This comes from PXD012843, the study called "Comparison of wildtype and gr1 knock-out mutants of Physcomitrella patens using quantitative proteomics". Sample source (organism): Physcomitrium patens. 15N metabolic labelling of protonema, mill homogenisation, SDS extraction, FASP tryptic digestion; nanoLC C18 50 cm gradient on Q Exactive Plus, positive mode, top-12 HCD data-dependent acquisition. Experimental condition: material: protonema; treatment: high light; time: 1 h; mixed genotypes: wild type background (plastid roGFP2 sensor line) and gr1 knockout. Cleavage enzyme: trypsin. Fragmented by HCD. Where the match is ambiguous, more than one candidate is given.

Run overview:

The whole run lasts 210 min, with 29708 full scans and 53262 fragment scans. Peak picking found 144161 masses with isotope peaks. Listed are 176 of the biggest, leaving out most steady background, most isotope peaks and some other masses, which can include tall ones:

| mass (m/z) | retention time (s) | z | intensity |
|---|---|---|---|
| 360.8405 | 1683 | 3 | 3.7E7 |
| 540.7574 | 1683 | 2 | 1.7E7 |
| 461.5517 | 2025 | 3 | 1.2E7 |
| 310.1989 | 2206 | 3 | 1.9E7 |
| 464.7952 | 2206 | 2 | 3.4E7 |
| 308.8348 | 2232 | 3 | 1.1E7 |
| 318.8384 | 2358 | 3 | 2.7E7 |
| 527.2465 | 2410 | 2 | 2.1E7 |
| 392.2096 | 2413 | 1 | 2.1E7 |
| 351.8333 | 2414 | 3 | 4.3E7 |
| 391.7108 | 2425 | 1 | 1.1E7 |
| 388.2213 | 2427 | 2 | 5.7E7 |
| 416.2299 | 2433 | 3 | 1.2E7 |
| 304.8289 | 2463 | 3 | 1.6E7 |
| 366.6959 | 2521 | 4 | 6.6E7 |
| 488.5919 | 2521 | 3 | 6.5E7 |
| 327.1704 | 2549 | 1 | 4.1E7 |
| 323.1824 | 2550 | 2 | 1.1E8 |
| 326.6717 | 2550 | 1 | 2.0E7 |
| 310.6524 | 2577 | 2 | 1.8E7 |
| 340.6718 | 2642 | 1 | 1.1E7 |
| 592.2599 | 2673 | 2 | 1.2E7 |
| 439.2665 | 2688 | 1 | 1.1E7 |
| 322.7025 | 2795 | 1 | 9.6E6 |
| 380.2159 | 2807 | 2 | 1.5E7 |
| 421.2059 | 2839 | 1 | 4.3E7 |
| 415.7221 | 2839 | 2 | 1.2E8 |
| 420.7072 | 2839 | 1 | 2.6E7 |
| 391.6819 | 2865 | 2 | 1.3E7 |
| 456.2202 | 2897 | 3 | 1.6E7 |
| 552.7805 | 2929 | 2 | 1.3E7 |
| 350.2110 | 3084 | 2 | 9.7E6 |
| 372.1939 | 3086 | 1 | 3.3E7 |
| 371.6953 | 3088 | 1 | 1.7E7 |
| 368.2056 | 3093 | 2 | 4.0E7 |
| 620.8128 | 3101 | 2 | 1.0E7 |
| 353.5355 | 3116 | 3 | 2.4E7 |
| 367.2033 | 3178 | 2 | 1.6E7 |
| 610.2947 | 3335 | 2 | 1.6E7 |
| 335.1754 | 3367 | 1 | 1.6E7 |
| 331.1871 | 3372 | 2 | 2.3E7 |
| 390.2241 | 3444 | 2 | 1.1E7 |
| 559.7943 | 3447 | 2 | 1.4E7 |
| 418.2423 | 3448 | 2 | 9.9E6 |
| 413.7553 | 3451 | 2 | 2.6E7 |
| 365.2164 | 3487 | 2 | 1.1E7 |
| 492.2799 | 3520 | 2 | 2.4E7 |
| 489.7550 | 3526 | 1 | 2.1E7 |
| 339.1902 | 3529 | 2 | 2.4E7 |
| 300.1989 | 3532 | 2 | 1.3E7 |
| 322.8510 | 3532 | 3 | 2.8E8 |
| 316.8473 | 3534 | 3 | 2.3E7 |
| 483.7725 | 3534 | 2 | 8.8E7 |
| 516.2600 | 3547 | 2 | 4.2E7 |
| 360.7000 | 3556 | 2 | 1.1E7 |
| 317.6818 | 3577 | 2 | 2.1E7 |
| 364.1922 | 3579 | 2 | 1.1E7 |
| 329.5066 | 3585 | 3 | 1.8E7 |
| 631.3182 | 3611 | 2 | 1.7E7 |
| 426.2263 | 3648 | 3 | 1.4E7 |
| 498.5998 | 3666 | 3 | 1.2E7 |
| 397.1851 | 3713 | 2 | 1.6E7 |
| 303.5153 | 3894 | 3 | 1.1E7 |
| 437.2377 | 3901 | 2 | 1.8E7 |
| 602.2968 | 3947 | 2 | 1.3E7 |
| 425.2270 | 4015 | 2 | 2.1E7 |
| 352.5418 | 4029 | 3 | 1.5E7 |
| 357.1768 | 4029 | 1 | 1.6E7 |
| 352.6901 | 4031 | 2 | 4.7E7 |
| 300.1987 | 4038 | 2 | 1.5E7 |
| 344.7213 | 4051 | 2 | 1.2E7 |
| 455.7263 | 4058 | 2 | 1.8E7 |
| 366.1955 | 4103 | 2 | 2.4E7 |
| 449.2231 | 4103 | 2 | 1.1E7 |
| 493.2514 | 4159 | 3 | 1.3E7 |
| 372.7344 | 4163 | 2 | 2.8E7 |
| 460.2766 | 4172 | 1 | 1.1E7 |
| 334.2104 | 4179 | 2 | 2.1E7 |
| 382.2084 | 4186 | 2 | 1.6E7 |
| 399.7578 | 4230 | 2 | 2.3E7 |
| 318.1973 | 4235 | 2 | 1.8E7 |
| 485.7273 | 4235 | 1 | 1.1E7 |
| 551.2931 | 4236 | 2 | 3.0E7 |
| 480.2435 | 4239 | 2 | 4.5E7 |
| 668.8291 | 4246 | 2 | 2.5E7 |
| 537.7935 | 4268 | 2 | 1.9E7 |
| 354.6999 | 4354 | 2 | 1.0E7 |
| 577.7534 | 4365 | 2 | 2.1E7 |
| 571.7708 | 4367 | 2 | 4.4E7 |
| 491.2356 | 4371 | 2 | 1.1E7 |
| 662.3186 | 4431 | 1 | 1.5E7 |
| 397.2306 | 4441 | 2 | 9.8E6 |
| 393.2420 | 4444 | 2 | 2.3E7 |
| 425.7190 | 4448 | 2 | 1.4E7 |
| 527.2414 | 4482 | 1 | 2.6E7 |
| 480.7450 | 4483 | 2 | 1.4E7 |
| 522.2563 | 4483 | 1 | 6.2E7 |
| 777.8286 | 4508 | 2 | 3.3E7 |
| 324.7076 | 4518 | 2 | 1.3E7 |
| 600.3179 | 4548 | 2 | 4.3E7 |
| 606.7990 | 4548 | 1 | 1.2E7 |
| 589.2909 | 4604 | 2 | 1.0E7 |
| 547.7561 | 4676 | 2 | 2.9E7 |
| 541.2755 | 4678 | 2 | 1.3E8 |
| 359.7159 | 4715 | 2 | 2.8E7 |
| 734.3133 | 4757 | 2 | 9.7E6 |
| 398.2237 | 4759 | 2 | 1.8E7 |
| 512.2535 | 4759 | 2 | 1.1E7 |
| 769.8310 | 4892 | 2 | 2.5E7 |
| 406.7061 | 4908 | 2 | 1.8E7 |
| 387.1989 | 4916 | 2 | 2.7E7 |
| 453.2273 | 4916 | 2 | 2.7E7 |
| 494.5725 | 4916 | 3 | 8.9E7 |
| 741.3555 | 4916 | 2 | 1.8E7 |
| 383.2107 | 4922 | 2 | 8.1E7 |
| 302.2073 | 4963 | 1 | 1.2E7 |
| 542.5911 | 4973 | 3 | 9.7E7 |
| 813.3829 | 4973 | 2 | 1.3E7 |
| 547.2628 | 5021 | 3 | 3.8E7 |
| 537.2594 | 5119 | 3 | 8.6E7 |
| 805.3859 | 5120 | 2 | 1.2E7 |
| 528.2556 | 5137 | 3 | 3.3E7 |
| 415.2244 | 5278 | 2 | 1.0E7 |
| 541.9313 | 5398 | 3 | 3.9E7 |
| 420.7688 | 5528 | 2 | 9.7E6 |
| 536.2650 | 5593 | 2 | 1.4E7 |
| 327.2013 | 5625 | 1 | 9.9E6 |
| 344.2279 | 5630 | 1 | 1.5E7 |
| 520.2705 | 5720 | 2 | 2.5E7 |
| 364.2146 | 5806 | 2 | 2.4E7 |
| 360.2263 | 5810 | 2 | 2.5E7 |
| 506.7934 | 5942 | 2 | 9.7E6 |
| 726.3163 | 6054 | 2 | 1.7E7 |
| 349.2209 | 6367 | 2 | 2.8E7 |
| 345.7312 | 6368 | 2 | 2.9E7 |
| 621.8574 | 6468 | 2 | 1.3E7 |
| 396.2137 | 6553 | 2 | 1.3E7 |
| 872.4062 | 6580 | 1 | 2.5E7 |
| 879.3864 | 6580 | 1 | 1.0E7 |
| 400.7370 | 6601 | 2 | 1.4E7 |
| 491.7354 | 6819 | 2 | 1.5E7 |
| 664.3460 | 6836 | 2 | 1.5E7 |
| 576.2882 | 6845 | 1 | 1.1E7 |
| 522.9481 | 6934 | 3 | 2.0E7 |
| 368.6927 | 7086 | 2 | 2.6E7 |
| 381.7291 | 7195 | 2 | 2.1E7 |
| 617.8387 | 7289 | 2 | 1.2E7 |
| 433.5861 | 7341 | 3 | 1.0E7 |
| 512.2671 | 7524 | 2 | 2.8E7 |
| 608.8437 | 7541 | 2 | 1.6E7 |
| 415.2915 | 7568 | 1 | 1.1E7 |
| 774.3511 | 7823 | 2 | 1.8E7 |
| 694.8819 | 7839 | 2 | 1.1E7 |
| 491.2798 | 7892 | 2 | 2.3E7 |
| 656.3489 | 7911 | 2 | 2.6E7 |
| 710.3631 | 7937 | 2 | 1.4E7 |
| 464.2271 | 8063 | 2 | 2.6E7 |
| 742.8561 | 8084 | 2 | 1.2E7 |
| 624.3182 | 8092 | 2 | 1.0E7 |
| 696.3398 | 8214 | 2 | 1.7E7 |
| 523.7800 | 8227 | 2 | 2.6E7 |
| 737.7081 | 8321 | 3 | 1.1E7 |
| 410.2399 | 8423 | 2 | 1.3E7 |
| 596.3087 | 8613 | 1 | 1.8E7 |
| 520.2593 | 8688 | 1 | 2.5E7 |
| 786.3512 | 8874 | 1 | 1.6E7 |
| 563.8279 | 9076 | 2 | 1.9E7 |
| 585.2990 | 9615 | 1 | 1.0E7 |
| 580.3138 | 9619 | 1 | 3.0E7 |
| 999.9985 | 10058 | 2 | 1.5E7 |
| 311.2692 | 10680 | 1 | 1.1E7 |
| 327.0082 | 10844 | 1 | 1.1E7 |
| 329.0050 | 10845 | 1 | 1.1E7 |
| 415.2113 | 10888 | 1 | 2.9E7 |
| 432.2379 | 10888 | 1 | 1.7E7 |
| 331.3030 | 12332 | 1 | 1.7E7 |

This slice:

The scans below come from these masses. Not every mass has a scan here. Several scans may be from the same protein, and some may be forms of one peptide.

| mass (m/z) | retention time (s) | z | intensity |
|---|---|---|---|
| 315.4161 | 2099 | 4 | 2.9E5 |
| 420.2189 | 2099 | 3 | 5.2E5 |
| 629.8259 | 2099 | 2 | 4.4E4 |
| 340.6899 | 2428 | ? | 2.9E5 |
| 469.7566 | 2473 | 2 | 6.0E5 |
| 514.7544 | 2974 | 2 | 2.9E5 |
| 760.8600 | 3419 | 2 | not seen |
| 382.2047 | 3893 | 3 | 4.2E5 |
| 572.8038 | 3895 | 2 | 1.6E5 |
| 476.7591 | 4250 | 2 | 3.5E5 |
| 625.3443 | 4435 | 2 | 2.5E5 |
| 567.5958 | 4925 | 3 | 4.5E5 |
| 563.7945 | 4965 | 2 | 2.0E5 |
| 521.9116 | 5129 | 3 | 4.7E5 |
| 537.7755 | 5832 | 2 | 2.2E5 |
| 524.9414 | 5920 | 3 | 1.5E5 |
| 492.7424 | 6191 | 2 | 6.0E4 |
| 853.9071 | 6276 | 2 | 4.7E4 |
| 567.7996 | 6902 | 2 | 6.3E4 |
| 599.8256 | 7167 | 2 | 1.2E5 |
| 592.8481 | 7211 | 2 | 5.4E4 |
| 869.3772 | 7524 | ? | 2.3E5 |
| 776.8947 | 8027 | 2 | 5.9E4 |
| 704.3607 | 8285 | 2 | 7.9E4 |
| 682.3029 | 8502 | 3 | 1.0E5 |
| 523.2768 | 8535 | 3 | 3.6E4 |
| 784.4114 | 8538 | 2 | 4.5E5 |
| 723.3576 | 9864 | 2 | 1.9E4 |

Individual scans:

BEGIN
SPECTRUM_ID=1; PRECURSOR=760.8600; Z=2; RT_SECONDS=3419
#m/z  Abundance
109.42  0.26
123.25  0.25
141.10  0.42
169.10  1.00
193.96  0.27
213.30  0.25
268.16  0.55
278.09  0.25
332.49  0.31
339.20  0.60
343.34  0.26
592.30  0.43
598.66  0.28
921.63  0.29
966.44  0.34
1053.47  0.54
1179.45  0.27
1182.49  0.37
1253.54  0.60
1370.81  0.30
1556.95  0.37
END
Best match: APVAESTASDVGDSSK (confidence 90%)
Fragment ions: y6+ = 592.30, y10+ = 966.44, y11+ = 1053.47, y12+ = 1182.49, y13+ = 1253.54, b2+ = 169.10, b3+ = 268.16, b4+ = 339.20, a2+ = 141.10

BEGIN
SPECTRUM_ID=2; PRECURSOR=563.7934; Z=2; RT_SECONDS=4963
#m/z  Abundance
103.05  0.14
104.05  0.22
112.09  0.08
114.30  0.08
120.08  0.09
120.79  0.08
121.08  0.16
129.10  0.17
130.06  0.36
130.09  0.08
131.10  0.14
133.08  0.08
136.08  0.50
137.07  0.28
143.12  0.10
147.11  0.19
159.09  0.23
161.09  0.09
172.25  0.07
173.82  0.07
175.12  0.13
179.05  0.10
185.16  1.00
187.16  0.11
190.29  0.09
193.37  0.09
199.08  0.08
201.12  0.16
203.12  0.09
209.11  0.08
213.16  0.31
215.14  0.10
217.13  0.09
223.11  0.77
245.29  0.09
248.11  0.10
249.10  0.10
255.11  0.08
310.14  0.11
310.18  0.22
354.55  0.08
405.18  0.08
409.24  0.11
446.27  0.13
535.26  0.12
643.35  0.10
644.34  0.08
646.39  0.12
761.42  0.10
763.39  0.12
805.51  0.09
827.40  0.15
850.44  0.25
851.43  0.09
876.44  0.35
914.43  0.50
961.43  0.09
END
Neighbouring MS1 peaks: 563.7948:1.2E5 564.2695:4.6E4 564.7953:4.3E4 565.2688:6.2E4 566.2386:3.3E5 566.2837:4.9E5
Best match: VLSGM[Oxidation]DVVYK (confidence 80%)
Fragment ions: y1+ = 147.11, y2+ = 310.18, y3+ = 409.24, y7+ = 827.40, y8+ = 914.43, b2+ = 213.16, y1-H2O+ = 129.10, y1-NH3+ = 130.09, y8-CH4SO+ = 850.44, a2+ = 185.16, internal LSGM[Oxidation] = 405.18, imm. M = 104.05, imm. Y = 136.08

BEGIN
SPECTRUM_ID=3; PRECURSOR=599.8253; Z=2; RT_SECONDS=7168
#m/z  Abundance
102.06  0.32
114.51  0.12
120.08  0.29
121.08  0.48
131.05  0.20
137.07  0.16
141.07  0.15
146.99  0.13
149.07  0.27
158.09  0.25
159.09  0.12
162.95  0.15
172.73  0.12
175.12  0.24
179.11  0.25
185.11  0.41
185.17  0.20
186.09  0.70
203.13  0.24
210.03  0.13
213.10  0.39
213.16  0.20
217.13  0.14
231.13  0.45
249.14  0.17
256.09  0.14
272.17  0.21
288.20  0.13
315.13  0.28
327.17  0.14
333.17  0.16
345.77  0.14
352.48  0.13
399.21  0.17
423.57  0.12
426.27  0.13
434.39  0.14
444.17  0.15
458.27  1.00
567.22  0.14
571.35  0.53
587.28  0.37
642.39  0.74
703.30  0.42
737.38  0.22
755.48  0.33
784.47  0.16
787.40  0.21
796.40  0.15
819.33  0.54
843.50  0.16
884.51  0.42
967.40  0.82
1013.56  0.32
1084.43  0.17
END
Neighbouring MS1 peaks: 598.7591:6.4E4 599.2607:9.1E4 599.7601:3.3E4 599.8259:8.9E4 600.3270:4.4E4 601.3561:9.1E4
Best match: NAEELAIPSVR (confidence 99%)
Fragment ions: y1+ = 175.12, y4+ = 458.27, y5+ = 571.35, y6+ = 642.39, y7+ = 755.48, y8+ = 884.51, y9+ = 1013.56, b2+ = 186.09, b3+ = 315.13, b4+ = 444.17, a2+ = 158.09, imm. E = 102.06

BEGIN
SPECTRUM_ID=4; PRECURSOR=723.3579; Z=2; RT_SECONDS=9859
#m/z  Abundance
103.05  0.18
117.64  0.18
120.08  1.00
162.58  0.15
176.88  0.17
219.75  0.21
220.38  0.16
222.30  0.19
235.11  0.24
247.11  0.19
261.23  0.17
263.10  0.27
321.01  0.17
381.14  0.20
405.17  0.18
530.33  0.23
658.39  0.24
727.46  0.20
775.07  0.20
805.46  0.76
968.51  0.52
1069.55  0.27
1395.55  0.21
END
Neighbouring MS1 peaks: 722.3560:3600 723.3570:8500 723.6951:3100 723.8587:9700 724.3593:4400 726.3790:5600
Best match: FDNTYFQELLR (confidence 99%)
Fragment ions: y4+ = 530.33, y5+ = 658.39, y6+ = 805.46, y7+ = 968.51, y8+ = 1069.55, b2+ = 263.10, a2+ = 235.11, internal FQE = 405.17, imm. F = 120.08

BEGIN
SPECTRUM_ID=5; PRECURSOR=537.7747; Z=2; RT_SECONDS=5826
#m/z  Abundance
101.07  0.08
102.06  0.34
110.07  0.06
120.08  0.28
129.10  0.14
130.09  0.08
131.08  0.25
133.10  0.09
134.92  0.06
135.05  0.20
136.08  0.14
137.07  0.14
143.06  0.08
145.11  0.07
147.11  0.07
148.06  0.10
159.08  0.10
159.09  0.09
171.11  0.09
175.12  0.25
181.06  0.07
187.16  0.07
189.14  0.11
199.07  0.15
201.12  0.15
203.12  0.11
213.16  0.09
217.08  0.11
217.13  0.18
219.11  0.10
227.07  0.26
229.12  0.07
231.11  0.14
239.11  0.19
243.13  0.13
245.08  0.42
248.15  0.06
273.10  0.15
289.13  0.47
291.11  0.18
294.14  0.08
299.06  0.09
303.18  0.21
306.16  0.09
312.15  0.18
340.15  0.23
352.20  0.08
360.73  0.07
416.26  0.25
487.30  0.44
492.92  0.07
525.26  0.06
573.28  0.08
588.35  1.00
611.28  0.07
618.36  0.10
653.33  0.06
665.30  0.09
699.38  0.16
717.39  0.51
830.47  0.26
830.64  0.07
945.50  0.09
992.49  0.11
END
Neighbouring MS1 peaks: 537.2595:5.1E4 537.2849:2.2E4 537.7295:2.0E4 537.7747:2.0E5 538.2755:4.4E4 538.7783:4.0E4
Best match: EDLETALQR (confidence 99%)
Fragment ions: y1+ = 175.12, y2+ = 303.18, y3+ = 416.26, y4+ = 487.30, y5+ = 588.35, y6+ = 717.39, y7+ = 830.47, y8+ = 945.50, b2+ = 245.08, y6-H2O+ = 699.38, b2-H2O+ = 227.07, b3-H2O+ = 340.15, a1+ = 102.06, a2+ = 217.08, internal DL-CO = 201.12, internal DL = 229.12, internal LE = 243.13, imm. Q = 101.07

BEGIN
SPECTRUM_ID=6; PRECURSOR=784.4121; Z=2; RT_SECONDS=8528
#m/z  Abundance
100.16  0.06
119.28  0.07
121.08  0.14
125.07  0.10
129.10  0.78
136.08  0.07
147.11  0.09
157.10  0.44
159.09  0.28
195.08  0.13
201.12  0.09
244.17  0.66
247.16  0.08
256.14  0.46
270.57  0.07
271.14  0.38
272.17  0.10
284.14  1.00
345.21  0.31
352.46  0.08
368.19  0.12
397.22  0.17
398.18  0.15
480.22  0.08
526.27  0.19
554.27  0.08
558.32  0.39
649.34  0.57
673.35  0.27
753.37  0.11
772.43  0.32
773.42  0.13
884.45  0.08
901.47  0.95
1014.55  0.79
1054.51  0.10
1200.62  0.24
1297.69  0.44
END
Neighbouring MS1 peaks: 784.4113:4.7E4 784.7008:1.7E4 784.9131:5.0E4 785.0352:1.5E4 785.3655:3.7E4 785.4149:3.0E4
Best match: GVNPWIEVDGGVTPK (confidence 99%)
Fragment ions: y1+ = 147.11, y2+ = 244.17, y3+ = 345.21, y6+ = 558.32, y7+ = 673.35, y8+ = 772.43, y9+ = 901.47, y10+ = 1014.55, y11+ = 1200.62, y12+ = 1297.69, y12++ = 649.34, b2+ = 157.10, b3+ = 271.14, b4+ = 368.19, b5+ = 554.27, a2+ = 129.10, internal VT = 201.12, internal PW-CO = 256.14, internal PW = 284.14, internal PWI = 397.22, internal NPW = 398.18, internal PWIE = 526.27, imm. W = 159.09

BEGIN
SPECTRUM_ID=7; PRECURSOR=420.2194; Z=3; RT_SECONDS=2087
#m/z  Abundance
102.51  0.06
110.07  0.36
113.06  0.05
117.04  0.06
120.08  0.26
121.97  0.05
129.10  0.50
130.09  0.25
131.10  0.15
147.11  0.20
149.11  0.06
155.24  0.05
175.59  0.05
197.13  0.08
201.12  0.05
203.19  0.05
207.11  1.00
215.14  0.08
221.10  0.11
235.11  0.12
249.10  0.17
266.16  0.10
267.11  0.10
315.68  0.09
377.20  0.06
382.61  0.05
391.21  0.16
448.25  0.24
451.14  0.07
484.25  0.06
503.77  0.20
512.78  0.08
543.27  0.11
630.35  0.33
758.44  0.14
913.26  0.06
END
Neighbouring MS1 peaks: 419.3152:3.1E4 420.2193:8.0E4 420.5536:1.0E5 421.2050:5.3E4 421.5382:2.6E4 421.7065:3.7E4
Best match: SFEHKPSEGLK (confidence 99%)
Fragment ions: y1+ = 147.11, y6+ = 630.35, y6++ = 315.68, y7+ = 758.44, y8++ = 448.25, y9++ = 512.78, y10+++ = 391.21, b2+ = 235.11, y1-H2O+ = 129.10, y1-NH3+ = 130.09, y9-H2O++ = 503.77, a2+ = 207.11, internal EH-H2O = 249.10, internal HK = 266.16, internal EH = 267.11, imm. H = 110.07, imm. F = 120.08

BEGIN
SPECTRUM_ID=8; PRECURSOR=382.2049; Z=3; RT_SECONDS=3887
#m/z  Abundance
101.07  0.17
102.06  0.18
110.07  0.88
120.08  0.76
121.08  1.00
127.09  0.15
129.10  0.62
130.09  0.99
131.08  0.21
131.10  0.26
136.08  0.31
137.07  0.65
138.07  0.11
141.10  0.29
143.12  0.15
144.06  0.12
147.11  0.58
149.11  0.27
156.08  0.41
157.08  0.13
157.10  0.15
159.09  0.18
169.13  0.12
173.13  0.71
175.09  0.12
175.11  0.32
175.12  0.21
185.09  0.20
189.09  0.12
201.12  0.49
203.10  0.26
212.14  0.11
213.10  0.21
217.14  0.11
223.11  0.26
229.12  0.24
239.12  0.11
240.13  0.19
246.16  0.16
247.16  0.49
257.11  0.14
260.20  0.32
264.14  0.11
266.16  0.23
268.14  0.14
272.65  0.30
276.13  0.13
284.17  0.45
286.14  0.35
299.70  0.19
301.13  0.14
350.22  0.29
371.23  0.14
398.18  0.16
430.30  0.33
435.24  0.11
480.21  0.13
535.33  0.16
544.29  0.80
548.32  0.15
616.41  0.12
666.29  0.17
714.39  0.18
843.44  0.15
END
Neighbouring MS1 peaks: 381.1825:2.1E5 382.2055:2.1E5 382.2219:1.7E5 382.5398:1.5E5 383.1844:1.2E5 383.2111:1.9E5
Best match: TTVEGLPYHK (confidence 99%)
Fragment ions: y1+ = 147.11, y2+ = 284.17, y4+ = 544.29, y4++ = 272.65, y6+ = 714.39, y7+ = 843.44, b2+ = 203.10, y1-H2O+ = 129.10, y1-NH3+ = 130.09, y2-H2O+ = 266.16, b2-H2O+ = 185.09, a2+ = 175.11, internal VEG = 286.14, internal PYH = 398.18, imm. E = 102.06, imm. H = 110.07, imm. Y = 136.08

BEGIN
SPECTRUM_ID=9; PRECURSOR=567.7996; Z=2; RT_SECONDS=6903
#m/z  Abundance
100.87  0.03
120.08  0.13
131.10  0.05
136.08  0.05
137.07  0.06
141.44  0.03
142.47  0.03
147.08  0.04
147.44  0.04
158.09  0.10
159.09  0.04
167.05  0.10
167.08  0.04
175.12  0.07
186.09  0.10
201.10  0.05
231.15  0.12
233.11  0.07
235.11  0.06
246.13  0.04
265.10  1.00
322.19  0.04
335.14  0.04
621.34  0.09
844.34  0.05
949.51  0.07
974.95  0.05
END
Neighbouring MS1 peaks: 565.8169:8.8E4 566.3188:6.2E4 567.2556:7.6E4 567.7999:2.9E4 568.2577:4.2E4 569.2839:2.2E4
Best match: NAGTGIGIEFR (confidence 85%)
Fragment ions: y1+ = 175.12, y2+ = 322.19, y5+ = 621.34, y9+ = 949.51, b2+ = 186.09, a2+ = 158.09, imm. F = 120.08

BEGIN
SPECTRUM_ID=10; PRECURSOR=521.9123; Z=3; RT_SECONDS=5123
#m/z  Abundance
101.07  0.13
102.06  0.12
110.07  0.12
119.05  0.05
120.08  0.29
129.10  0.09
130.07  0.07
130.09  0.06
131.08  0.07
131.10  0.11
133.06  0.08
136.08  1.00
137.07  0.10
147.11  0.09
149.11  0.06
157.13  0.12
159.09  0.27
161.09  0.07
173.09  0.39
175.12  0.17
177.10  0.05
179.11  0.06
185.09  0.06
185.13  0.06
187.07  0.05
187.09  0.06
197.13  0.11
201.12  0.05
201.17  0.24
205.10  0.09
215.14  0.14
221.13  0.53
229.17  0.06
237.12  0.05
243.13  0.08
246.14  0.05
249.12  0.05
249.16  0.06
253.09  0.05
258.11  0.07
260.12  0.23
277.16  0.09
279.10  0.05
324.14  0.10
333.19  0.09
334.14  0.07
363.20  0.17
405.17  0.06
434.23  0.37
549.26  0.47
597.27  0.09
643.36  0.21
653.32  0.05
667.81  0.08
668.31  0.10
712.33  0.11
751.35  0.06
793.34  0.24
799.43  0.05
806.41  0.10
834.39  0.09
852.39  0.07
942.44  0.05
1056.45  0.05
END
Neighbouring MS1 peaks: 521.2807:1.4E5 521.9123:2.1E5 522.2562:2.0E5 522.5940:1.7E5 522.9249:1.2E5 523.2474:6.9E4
Best match: LAWHDAGTYDASTR (confidence 99%)
Fragment ions: y1+ = 175.12, y3+ = 363.20, y4+ = 434.23, y5+ = 549.26, y6+ = 712.33, y10+ = 1056.45, b2+ = 185.13, b7+ = 751.35, b8+ = 852.39, b8-H2O+ = 834.39, a2+ = 157.13, internal AST = 260.12, imm. H = 110.07, imm. Y = 136.08, imm. W = 159.09

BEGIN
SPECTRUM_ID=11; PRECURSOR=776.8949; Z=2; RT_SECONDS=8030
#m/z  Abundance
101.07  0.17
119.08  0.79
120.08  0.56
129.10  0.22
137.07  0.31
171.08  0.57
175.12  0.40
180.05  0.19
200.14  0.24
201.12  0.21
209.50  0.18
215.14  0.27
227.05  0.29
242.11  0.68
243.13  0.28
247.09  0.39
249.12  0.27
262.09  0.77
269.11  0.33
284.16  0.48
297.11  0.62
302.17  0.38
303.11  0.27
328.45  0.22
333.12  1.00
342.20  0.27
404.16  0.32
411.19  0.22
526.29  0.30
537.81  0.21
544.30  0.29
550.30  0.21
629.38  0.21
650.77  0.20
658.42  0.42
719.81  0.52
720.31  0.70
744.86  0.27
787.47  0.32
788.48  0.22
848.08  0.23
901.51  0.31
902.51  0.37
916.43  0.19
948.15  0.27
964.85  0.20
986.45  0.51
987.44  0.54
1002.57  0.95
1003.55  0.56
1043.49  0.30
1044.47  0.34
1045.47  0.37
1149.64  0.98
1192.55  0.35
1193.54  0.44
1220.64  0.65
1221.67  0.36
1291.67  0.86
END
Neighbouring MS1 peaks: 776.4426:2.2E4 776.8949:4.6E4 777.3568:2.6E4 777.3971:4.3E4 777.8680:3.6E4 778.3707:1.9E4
Best match: TC[Carbamidomethyl]AAFTNEGSILIR (confidence 99%)
Fragment ions: y1+ = 175.12, y6+ = 658.42, y7+ = 787.47, y8+ = 901.51, y9+ = 1002.57, y10+ = 1149.64, y11+ = 1220.64, b2+ = 262.09, b3+ = 333.12, b4+ = 404.16, internal C[Carbamidomethyl]AA = 303.11, imm. F = 120.08

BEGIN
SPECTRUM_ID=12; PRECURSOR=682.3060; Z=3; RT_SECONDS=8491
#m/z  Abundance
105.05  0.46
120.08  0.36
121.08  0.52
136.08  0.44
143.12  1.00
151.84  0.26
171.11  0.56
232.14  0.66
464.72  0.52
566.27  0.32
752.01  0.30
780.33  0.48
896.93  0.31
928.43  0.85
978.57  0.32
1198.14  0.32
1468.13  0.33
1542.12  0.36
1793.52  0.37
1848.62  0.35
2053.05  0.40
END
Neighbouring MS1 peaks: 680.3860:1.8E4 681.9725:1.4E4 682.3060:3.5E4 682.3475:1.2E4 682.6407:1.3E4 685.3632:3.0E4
Best match: AVENAGC[Carbamidomethyl]DWIHVDVMDGR as its M+1 isotope (confidence 55%)
Fragment ions: y2+ = 232.14, y8+ = 928.43, y8++ = 464.72, y13++ = 780.33, b2+ = 171.11, a2+ = 143.12

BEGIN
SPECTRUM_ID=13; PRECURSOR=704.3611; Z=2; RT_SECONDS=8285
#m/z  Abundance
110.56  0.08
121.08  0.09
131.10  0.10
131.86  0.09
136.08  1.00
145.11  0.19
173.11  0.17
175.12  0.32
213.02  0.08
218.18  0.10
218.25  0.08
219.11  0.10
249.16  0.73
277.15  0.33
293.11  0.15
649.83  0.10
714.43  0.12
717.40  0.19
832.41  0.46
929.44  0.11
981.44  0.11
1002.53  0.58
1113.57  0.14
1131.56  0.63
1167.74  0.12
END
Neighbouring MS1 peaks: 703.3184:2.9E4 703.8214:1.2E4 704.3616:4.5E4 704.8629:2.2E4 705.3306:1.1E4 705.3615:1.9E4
Best match: IYEGLDSNLLDR (confidence 90%)
Fragment ions: y1+ = 175.12, y6+ = 717.40, y7+ = 832.41, y9+ = 1002.53, y10+ = 1131.56, b2+ = 277.15, y10-H2O+ = 1113.57, a2+ = 249.16, internal YE = 293.11, imm. Y = 136.08

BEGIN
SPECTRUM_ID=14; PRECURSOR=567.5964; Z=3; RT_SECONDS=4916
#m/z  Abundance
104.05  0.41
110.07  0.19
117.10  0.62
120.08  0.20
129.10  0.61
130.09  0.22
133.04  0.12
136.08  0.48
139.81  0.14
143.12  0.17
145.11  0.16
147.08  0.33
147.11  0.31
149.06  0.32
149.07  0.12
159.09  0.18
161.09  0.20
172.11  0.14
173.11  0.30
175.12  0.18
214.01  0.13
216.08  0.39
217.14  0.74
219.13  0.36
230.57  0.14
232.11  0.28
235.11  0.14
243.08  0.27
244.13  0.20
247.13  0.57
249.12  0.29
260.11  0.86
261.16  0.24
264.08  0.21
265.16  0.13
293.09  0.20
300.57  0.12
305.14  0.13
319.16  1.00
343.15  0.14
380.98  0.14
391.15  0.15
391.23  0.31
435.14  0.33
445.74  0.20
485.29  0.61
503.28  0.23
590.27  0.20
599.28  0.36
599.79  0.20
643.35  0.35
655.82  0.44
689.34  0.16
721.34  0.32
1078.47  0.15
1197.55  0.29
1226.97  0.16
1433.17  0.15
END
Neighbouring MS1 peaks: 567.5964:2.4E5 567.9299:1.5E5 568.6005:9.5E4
Best match: VC[Carbamidomethyl]MLGDAQHVEEANK (confidence 99%)
Fragment ions: y1+ = 147.11, y2+ = 261.16, y5+ = 590.27, y6+ = 689.34, y11+ = 1197.55, y11++ = 599.28, y12++ = 655.82, y13++ = 721.34, b2+ = 260.11, b3+ = 391.15, y1-H2O+ = 129.10, y1-NH3+ = 130.09, y2-NH3+ = 244.13, a2+ = 232.11, imm. M = 104.05, imm. H = 110.07, imm. C(cam) = 133.04

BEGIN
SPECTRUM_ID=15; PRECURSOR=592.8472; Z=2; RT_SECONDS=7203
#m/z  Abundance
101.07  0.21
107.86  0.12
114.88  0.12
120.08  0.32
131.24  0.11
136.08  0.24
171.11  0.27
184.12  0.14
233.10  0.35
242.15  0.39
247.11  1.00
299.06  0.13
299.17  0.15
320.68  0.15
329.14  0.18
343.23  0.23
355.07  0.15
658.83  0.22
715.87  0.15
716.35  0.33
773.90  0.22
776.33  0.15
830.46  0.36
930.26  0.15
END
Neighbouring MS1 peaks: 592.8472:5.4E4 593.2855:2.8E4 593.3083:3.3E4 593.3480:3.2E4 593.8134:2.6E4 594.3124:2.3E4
Best match: IGAISTEGLPVK (confidence 90%)
Fragment ions: y3+ = 343.23, y8+ = 830.46, b2+ = 171.11, b3+ = 242.15

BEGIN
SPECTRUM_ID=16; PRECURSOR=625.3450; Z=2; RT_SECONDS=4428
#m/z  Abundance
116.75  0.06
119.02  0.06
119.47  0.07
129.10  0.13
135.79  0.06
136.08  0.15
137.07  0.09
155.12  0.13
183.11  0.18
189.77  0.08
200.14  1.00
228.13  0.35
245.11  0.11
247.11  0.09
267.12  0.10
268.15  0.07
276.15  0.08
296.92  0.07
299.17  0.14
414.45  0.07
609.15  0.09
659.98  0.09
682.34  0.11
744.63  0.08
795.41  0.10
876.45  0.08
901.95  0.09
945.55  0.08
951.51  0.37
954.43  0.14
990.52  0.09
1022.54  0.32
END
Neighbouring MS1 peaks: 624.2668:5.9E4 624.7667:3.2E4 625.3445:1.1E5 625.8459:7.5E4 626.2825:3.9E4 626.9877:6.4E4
Best match: NIAGVIYKDEK (confidence 99%)
Fragment ions: y2+ = 276.15, y5+ = 682.34, y6+ = 795.41, y8+ = 951.51, y9+ = 1022.54, b2+ = 228.13, b3+ = 299.17, y1-H2O+ = 129.10, a2+ = 200.14, imm. Y = 136.08

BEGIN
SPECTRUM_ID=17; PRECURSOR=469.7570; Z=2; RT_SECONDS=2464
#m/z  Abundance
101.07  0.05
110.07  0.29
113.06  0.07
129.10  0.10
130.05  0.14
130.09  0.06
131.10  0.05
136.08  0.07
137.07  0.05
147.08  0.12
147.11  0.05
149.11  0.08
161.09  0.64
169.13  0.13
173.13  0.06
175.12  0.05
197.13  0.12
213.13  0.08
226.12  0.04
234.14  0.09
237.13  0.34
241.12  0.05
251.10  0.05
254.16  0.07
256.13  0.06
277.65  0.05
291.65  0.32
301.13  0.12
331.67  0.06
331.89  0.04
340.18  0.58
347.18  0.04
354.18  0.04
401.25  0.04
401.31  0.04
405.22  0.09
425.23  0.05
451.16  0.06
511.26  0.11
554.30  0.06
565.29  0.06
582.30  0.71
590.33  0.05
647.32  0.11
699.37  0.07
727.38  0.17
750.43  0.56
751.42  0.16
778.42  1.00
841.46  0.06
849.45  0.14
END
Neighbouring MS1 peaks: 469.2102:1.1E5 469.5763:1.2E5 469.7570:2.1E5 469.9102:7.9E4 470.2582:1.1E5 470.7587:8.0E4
Best match: RPQEAPVAA (confidence 99%)
Fragment ions: y2+ = 161.09, b2+ = 254.16, b4+ = 511.26, b4++ = 256.13, b5+ = 582.30, b5++ = 291.65, b6++ = 340.18, b7+ = 778.42, b8+ = 849.45, b8++ = 425.23, b6-NH3++ = 331.67, a5+ = 554.30, a7+ = 750.43, internal PV-CO = 169.13, internal PV = 197.13, internal PQ = 226.12, imm. Q = 101.07

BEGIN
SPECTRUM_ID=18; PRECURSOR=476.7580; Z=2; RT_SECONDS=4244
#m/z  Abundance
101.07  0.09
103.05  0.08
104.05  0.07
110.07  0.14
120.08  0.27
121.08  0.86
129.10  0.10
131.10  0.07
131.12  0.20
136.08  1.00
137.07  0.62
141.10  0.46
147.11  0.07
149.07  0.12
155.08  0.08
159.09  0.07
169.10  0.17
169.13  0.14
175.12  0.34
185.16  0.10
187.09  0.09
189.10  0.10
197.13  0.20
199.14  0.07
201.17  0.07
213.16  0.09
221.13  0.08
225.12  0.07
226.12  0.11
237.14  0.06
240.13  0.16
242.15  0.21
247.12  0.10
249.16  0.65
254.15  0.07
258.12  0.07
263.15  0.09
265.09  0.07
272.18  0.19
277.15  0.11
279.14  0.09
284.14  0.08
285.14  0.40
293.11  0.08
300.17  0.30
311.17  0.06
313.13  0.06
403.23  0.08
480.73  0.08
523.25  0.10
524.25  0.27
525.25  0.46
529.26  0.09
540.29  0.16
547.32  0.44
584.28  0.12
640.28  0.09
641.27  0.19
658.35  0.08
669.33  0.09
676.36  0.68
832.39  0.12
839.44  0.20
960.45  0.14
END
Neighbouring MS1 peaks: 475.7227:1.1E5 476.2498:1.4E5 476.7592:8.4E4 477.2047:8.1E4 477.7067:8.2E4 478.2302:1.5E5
Best match: LYEGTLTR (confidence 99%)
Fragment ions: y1+ = 175.12, y5+ = 547.32, y6+ = 676.36, b2+ = 277.15, y4-NH3++ = 237.14, y6-H2O+ = 658.35, a2+ = 249.16, imm. Y = 136.08

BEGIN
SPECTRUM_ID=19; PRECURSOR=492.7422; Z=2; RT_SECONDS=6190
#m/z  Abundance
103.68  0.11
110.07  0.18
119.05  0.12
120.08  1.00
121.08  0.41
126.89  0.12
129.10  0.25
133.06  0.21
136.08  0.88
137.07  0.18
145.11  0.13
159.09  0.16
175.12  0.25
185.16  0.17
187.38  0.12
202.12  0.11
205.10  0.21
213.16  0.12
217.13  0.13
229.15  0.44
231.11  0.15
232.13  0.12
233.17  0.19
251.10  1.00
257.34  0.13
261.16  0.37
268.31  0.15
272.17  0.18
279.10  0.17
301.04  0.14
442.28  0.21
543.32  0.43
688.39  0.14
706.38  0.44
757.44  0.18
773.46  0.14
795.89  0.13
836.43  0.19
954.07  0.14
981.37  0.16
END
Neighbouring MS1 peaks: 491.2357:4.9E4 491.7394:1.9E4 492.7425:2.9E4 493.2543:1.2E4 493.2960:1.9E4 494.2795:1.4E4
Best match: DYYTGLPR (confidence 99%)
Fragment ions: y1+ = 175.12, y2+ = 272.17, y4+ = 442.28, y5+ = 543.32, y6+ = 706.38, b2+ = 279.10, a2+ = 251.10, imm. Y = 136.08

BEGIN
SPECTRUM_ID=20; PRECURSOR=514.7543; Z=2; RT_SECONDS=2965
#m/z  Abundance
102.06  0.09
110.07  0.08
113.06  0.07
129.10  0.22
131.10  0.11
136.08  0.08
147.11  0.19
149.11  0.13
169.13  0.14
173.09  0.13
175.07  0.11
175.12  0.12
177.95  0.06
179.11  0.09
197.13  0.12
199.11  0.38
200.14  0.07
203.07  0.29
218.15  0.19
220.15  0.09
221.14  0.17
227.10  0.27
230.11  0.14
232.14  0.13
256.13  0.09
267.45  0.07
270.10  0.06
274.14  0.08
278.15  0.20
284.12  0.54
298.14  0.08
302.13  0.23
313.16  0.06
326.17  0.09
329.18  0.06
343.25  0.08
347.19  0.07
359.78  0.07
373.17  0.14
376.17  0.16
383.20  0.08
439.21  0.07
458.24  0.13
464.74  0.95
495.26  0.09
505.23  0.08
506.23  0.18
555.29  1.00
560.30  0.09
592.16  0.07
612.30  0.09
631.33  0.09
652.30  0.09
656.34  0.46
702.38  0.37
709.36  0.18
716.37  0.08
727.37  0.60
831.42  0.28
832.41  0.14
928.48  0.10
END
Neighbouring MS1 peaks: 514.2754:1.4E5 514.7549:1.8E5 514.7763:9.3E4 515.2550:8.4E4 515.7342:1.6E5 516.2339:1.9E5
Best match: DSVATPPEGR (confidence 99%)
Fragment ions: y1+ = 175.12, y2+ = 232.14, y4+ = 458.24, y5+ = 555.29, y5++ = 278.15, y6+ = 656.34, y7+ = 727.37, b2+ = 203.07, b3+ = 302.13, b4+ = 373.17, y7-H2O+ = 709.36, b3-H2O+ = 284.12, a2+ = 175.07, a3+ = 274.14, imm. E = 102.06

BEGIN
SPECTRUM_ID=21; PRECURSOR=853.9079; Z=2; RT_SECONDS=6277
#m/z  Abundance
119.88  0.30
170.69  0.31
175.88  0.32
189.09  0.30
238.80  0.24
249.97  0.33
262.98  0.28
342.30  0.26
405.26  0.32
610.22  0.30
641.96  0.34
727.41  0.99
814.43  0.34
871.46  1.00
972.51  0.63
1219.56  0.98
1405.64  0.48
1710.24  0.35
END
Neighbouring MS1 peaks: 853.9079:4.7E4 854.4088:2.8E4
Best match: TSLGEC[Carbamidomethyl]STGSPVNLER (confidence 90%)
Fragment ions: y6+ = 727.41, y8+ = 871.46, y9+ = 972.51, y11+ = 1219.56, y13+ = 1405.64, b2+ = 189.09

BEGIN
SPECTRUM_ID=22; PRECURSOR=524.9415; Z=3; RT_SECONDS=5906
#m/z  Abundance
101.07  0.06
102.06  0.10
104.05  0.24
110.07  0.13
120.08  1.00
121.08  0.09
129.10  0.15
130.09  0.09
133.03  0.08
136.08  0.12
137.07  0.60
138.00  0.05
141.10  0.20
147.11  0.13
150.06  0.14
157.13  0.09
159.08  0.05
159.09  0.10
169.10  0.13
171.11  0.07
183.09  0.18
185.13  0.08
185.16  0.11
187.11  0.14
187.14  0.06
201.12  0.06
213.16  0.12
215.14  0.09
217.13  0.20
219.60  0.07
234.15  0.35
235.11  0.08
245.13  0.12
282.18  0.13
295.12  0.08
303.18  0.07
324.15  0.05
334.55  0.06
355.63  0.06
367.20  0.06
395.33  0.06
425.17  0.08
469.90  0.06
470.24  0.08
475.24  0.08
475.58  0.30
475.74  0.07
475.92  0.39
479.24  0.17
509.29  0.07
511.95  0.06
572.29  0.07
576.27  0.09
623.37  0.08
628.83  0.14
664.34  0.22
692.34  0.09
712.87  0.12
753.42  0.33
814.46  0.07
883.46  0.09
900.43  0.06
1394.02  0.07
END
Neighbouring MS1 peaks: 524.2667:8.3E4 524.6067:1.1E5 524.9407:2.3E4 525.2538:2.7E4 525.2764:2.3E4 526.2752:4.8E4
Best match: FPALVSHQESLESK as its M+1 isotope (confidence 99%)
Fragment ions: y1+ = 147.11, y2+ = 234.15, y6+ = 692.34, y8++ = 479.24, y10++ = 572.29, y11++ = 628.83, y12++ = 664.34, y13++ = 712.87, y13+++ = 475.58, b2+ = 245.13, y1-H2O+ = 129.10, y1-NH3+ = 130.09, a2+ = 217.13, internal PAL = 282.18, imm. Q = 101.07, imm. E = 102.06, imm. H = 110.07, imm. F = 120.08, y13+++ M+1 = 475.92

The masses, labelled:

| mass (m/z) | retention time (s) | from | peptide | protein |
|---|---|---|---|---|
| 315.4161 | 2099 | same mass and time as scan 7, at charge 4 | SFEHKPSEGLK | LIM zinc-binding domain-containing protein (A9SHN8) |
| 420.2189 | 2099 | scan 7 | SFEHKPSEGLK | LIM zinc-binding domain-containing protein (A9SHN8) |
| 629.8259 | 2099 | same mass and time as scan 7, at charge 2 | SFEHKPSEGLK | LIM zinc-binding domain-containing protein (A9SHN8) |
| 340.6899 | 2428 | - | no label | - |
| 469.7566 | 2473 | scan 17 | RPQEAPVAA | a variant or close relative of ribulose-phosphate 3-epimerase (A0A2K1JTH0) |
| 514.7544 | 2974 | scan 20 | DSVATPPEGR | L-ascorbate peroxidase (A0A2K1L9S9) |
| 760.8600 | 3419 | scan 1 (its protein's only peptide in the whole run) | APVAESTASDVGDSSK | Phosphatidylinositol-3,4,5-trisphosphate 3-phosphatase (A0A2K1IN17) (rests on one peptide) |
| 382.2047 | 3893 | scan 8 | TTVEGLPYHK | LIM zinc-binding domain-containing protein (A9SHN8) |
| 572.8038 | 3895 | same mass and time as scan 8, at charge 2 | TTVEGLPYHK | LIM zinc-binding domain-containing protein (A9SHN8) |
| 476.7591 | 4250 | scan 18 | LYEGTLTR | Uncharacterized protein (A0A2K1JH32) |
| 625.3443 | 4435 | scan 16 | NIAGVIYKDEK | Uncharacterized protein (A0A2K1JH32) |
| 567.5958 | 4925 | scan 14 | VC[Carbamidomethyl]MLGDAQHVEEANK | Ribosomal protein (A9S177) |
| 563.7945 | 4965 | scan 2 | VLSGM[Oxidation]DVVYK (uncertain) | Peptidyl-prolyl cis-trans isomerase (A0A2K1IH38), if the peptide is right |
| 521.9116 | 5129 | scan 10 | LAWHDAGTYDASTR | L-ascorbate peroxidase (A0A2K1L9S9) |
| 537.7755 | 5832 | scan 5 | EDLETALQR | Protein TIC 22, chloroplastic (A9TPR1) |
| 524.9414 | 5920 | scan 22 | FPALVSHQESLESK as its M+1 isotope | a variant or close relative of Ribosomal protein (A9S177) |
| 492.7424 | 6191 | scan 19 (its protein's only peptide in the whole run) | DYYTGLPR | SCL33 (rests on one peptide) |
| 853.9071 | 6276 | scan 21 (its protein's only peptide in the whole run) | TSLGEC[Carbamidomethyl]STGSPVNLER | Riboflavin synthase (A0A2K1L287) (rests on one peptide) |
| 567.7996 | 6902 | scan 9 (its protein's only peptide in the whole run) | NAGTGIGIEFR | FACT complex subunit (A0A2K1JM53) (rests on one peptide) |
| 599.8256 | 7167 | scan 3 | NAEELAIPSVR | Uncharacterized protein (A9SQI4) |
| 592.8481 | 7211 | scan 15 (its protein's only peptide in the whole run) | IGAISTEGLPVK | Inositol-1-monophosphatase (A0A2K1ISF9) (rests on one peptide) |
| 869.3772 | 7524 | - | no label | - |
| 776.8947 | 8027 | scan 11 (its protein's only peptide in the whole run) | TC[Carbamidomethyl]AAFTNEGSILIR | Uncharacterized protein (A0A7I4BZP8) (rests on one peptide) |
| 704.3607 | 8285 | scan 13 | IYEGLDSNLLDR | Uncharacterized protein (A9SQI4) |
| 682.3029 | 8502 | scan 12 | AVENAGC[Carbamidomethyl]DWIHVDVMDGR as its M+1 isotope (uncertain) | ribulose-phosphate 3-epimerase (A0A2K1JTH0), if the peptide is right |
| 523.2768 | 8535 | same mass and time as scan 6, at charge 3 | GVNPWIEVDGGVTPK | ribulose-phosphate 3-epimerase (A0A2K1JTH0) |
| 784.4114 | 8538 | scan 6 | GVNPWIEVDGGVTPK | ribulose-phosphate 3-epimerase (A0A2K1JTH0) |
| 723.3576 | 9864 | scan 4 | FDNTYFQELLR | L-ascorbate peroxidase (A0A2K1L9S9) |

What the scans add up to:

- Scans 3 and 13: 2 peptides of Uncharacterized protein (LOC112292495, A9SQI4). These scans cover residues 137-147 and 259-270 of its 360 residues.
- Scans 4, 10 and 20: 3 peptides of L-ascorbate peroxidase (LOC112273052, A0A2K1L9S9). These scans cover residues 37-50, 119-128 and 183-193 of its 300 residues.
- Scans 6 and 17: 2 peptides of ribulose-phosphate 3-epimerase (LOC112288549, A0A2K1JTH0) or of its close relatives. Scan 12 may belong here too.
- Scans 7 and 8: 2 peptides of LIM zinc-binding domain-containing protein (LOC112288995, A9SHN8). These scans cover residues 75-85 and 122-131 of its 191 residues.
- Scans 14 and 22: 2 peptides of Ribosomal protein (LOC112273603, A9S177) or of its close relatives.
- Scans 16 and 18: 2 peptides of Uncharacterized protein (LOC112291947, A0A2K1JH32). These scans cover residues 138-156 of its 244 residues.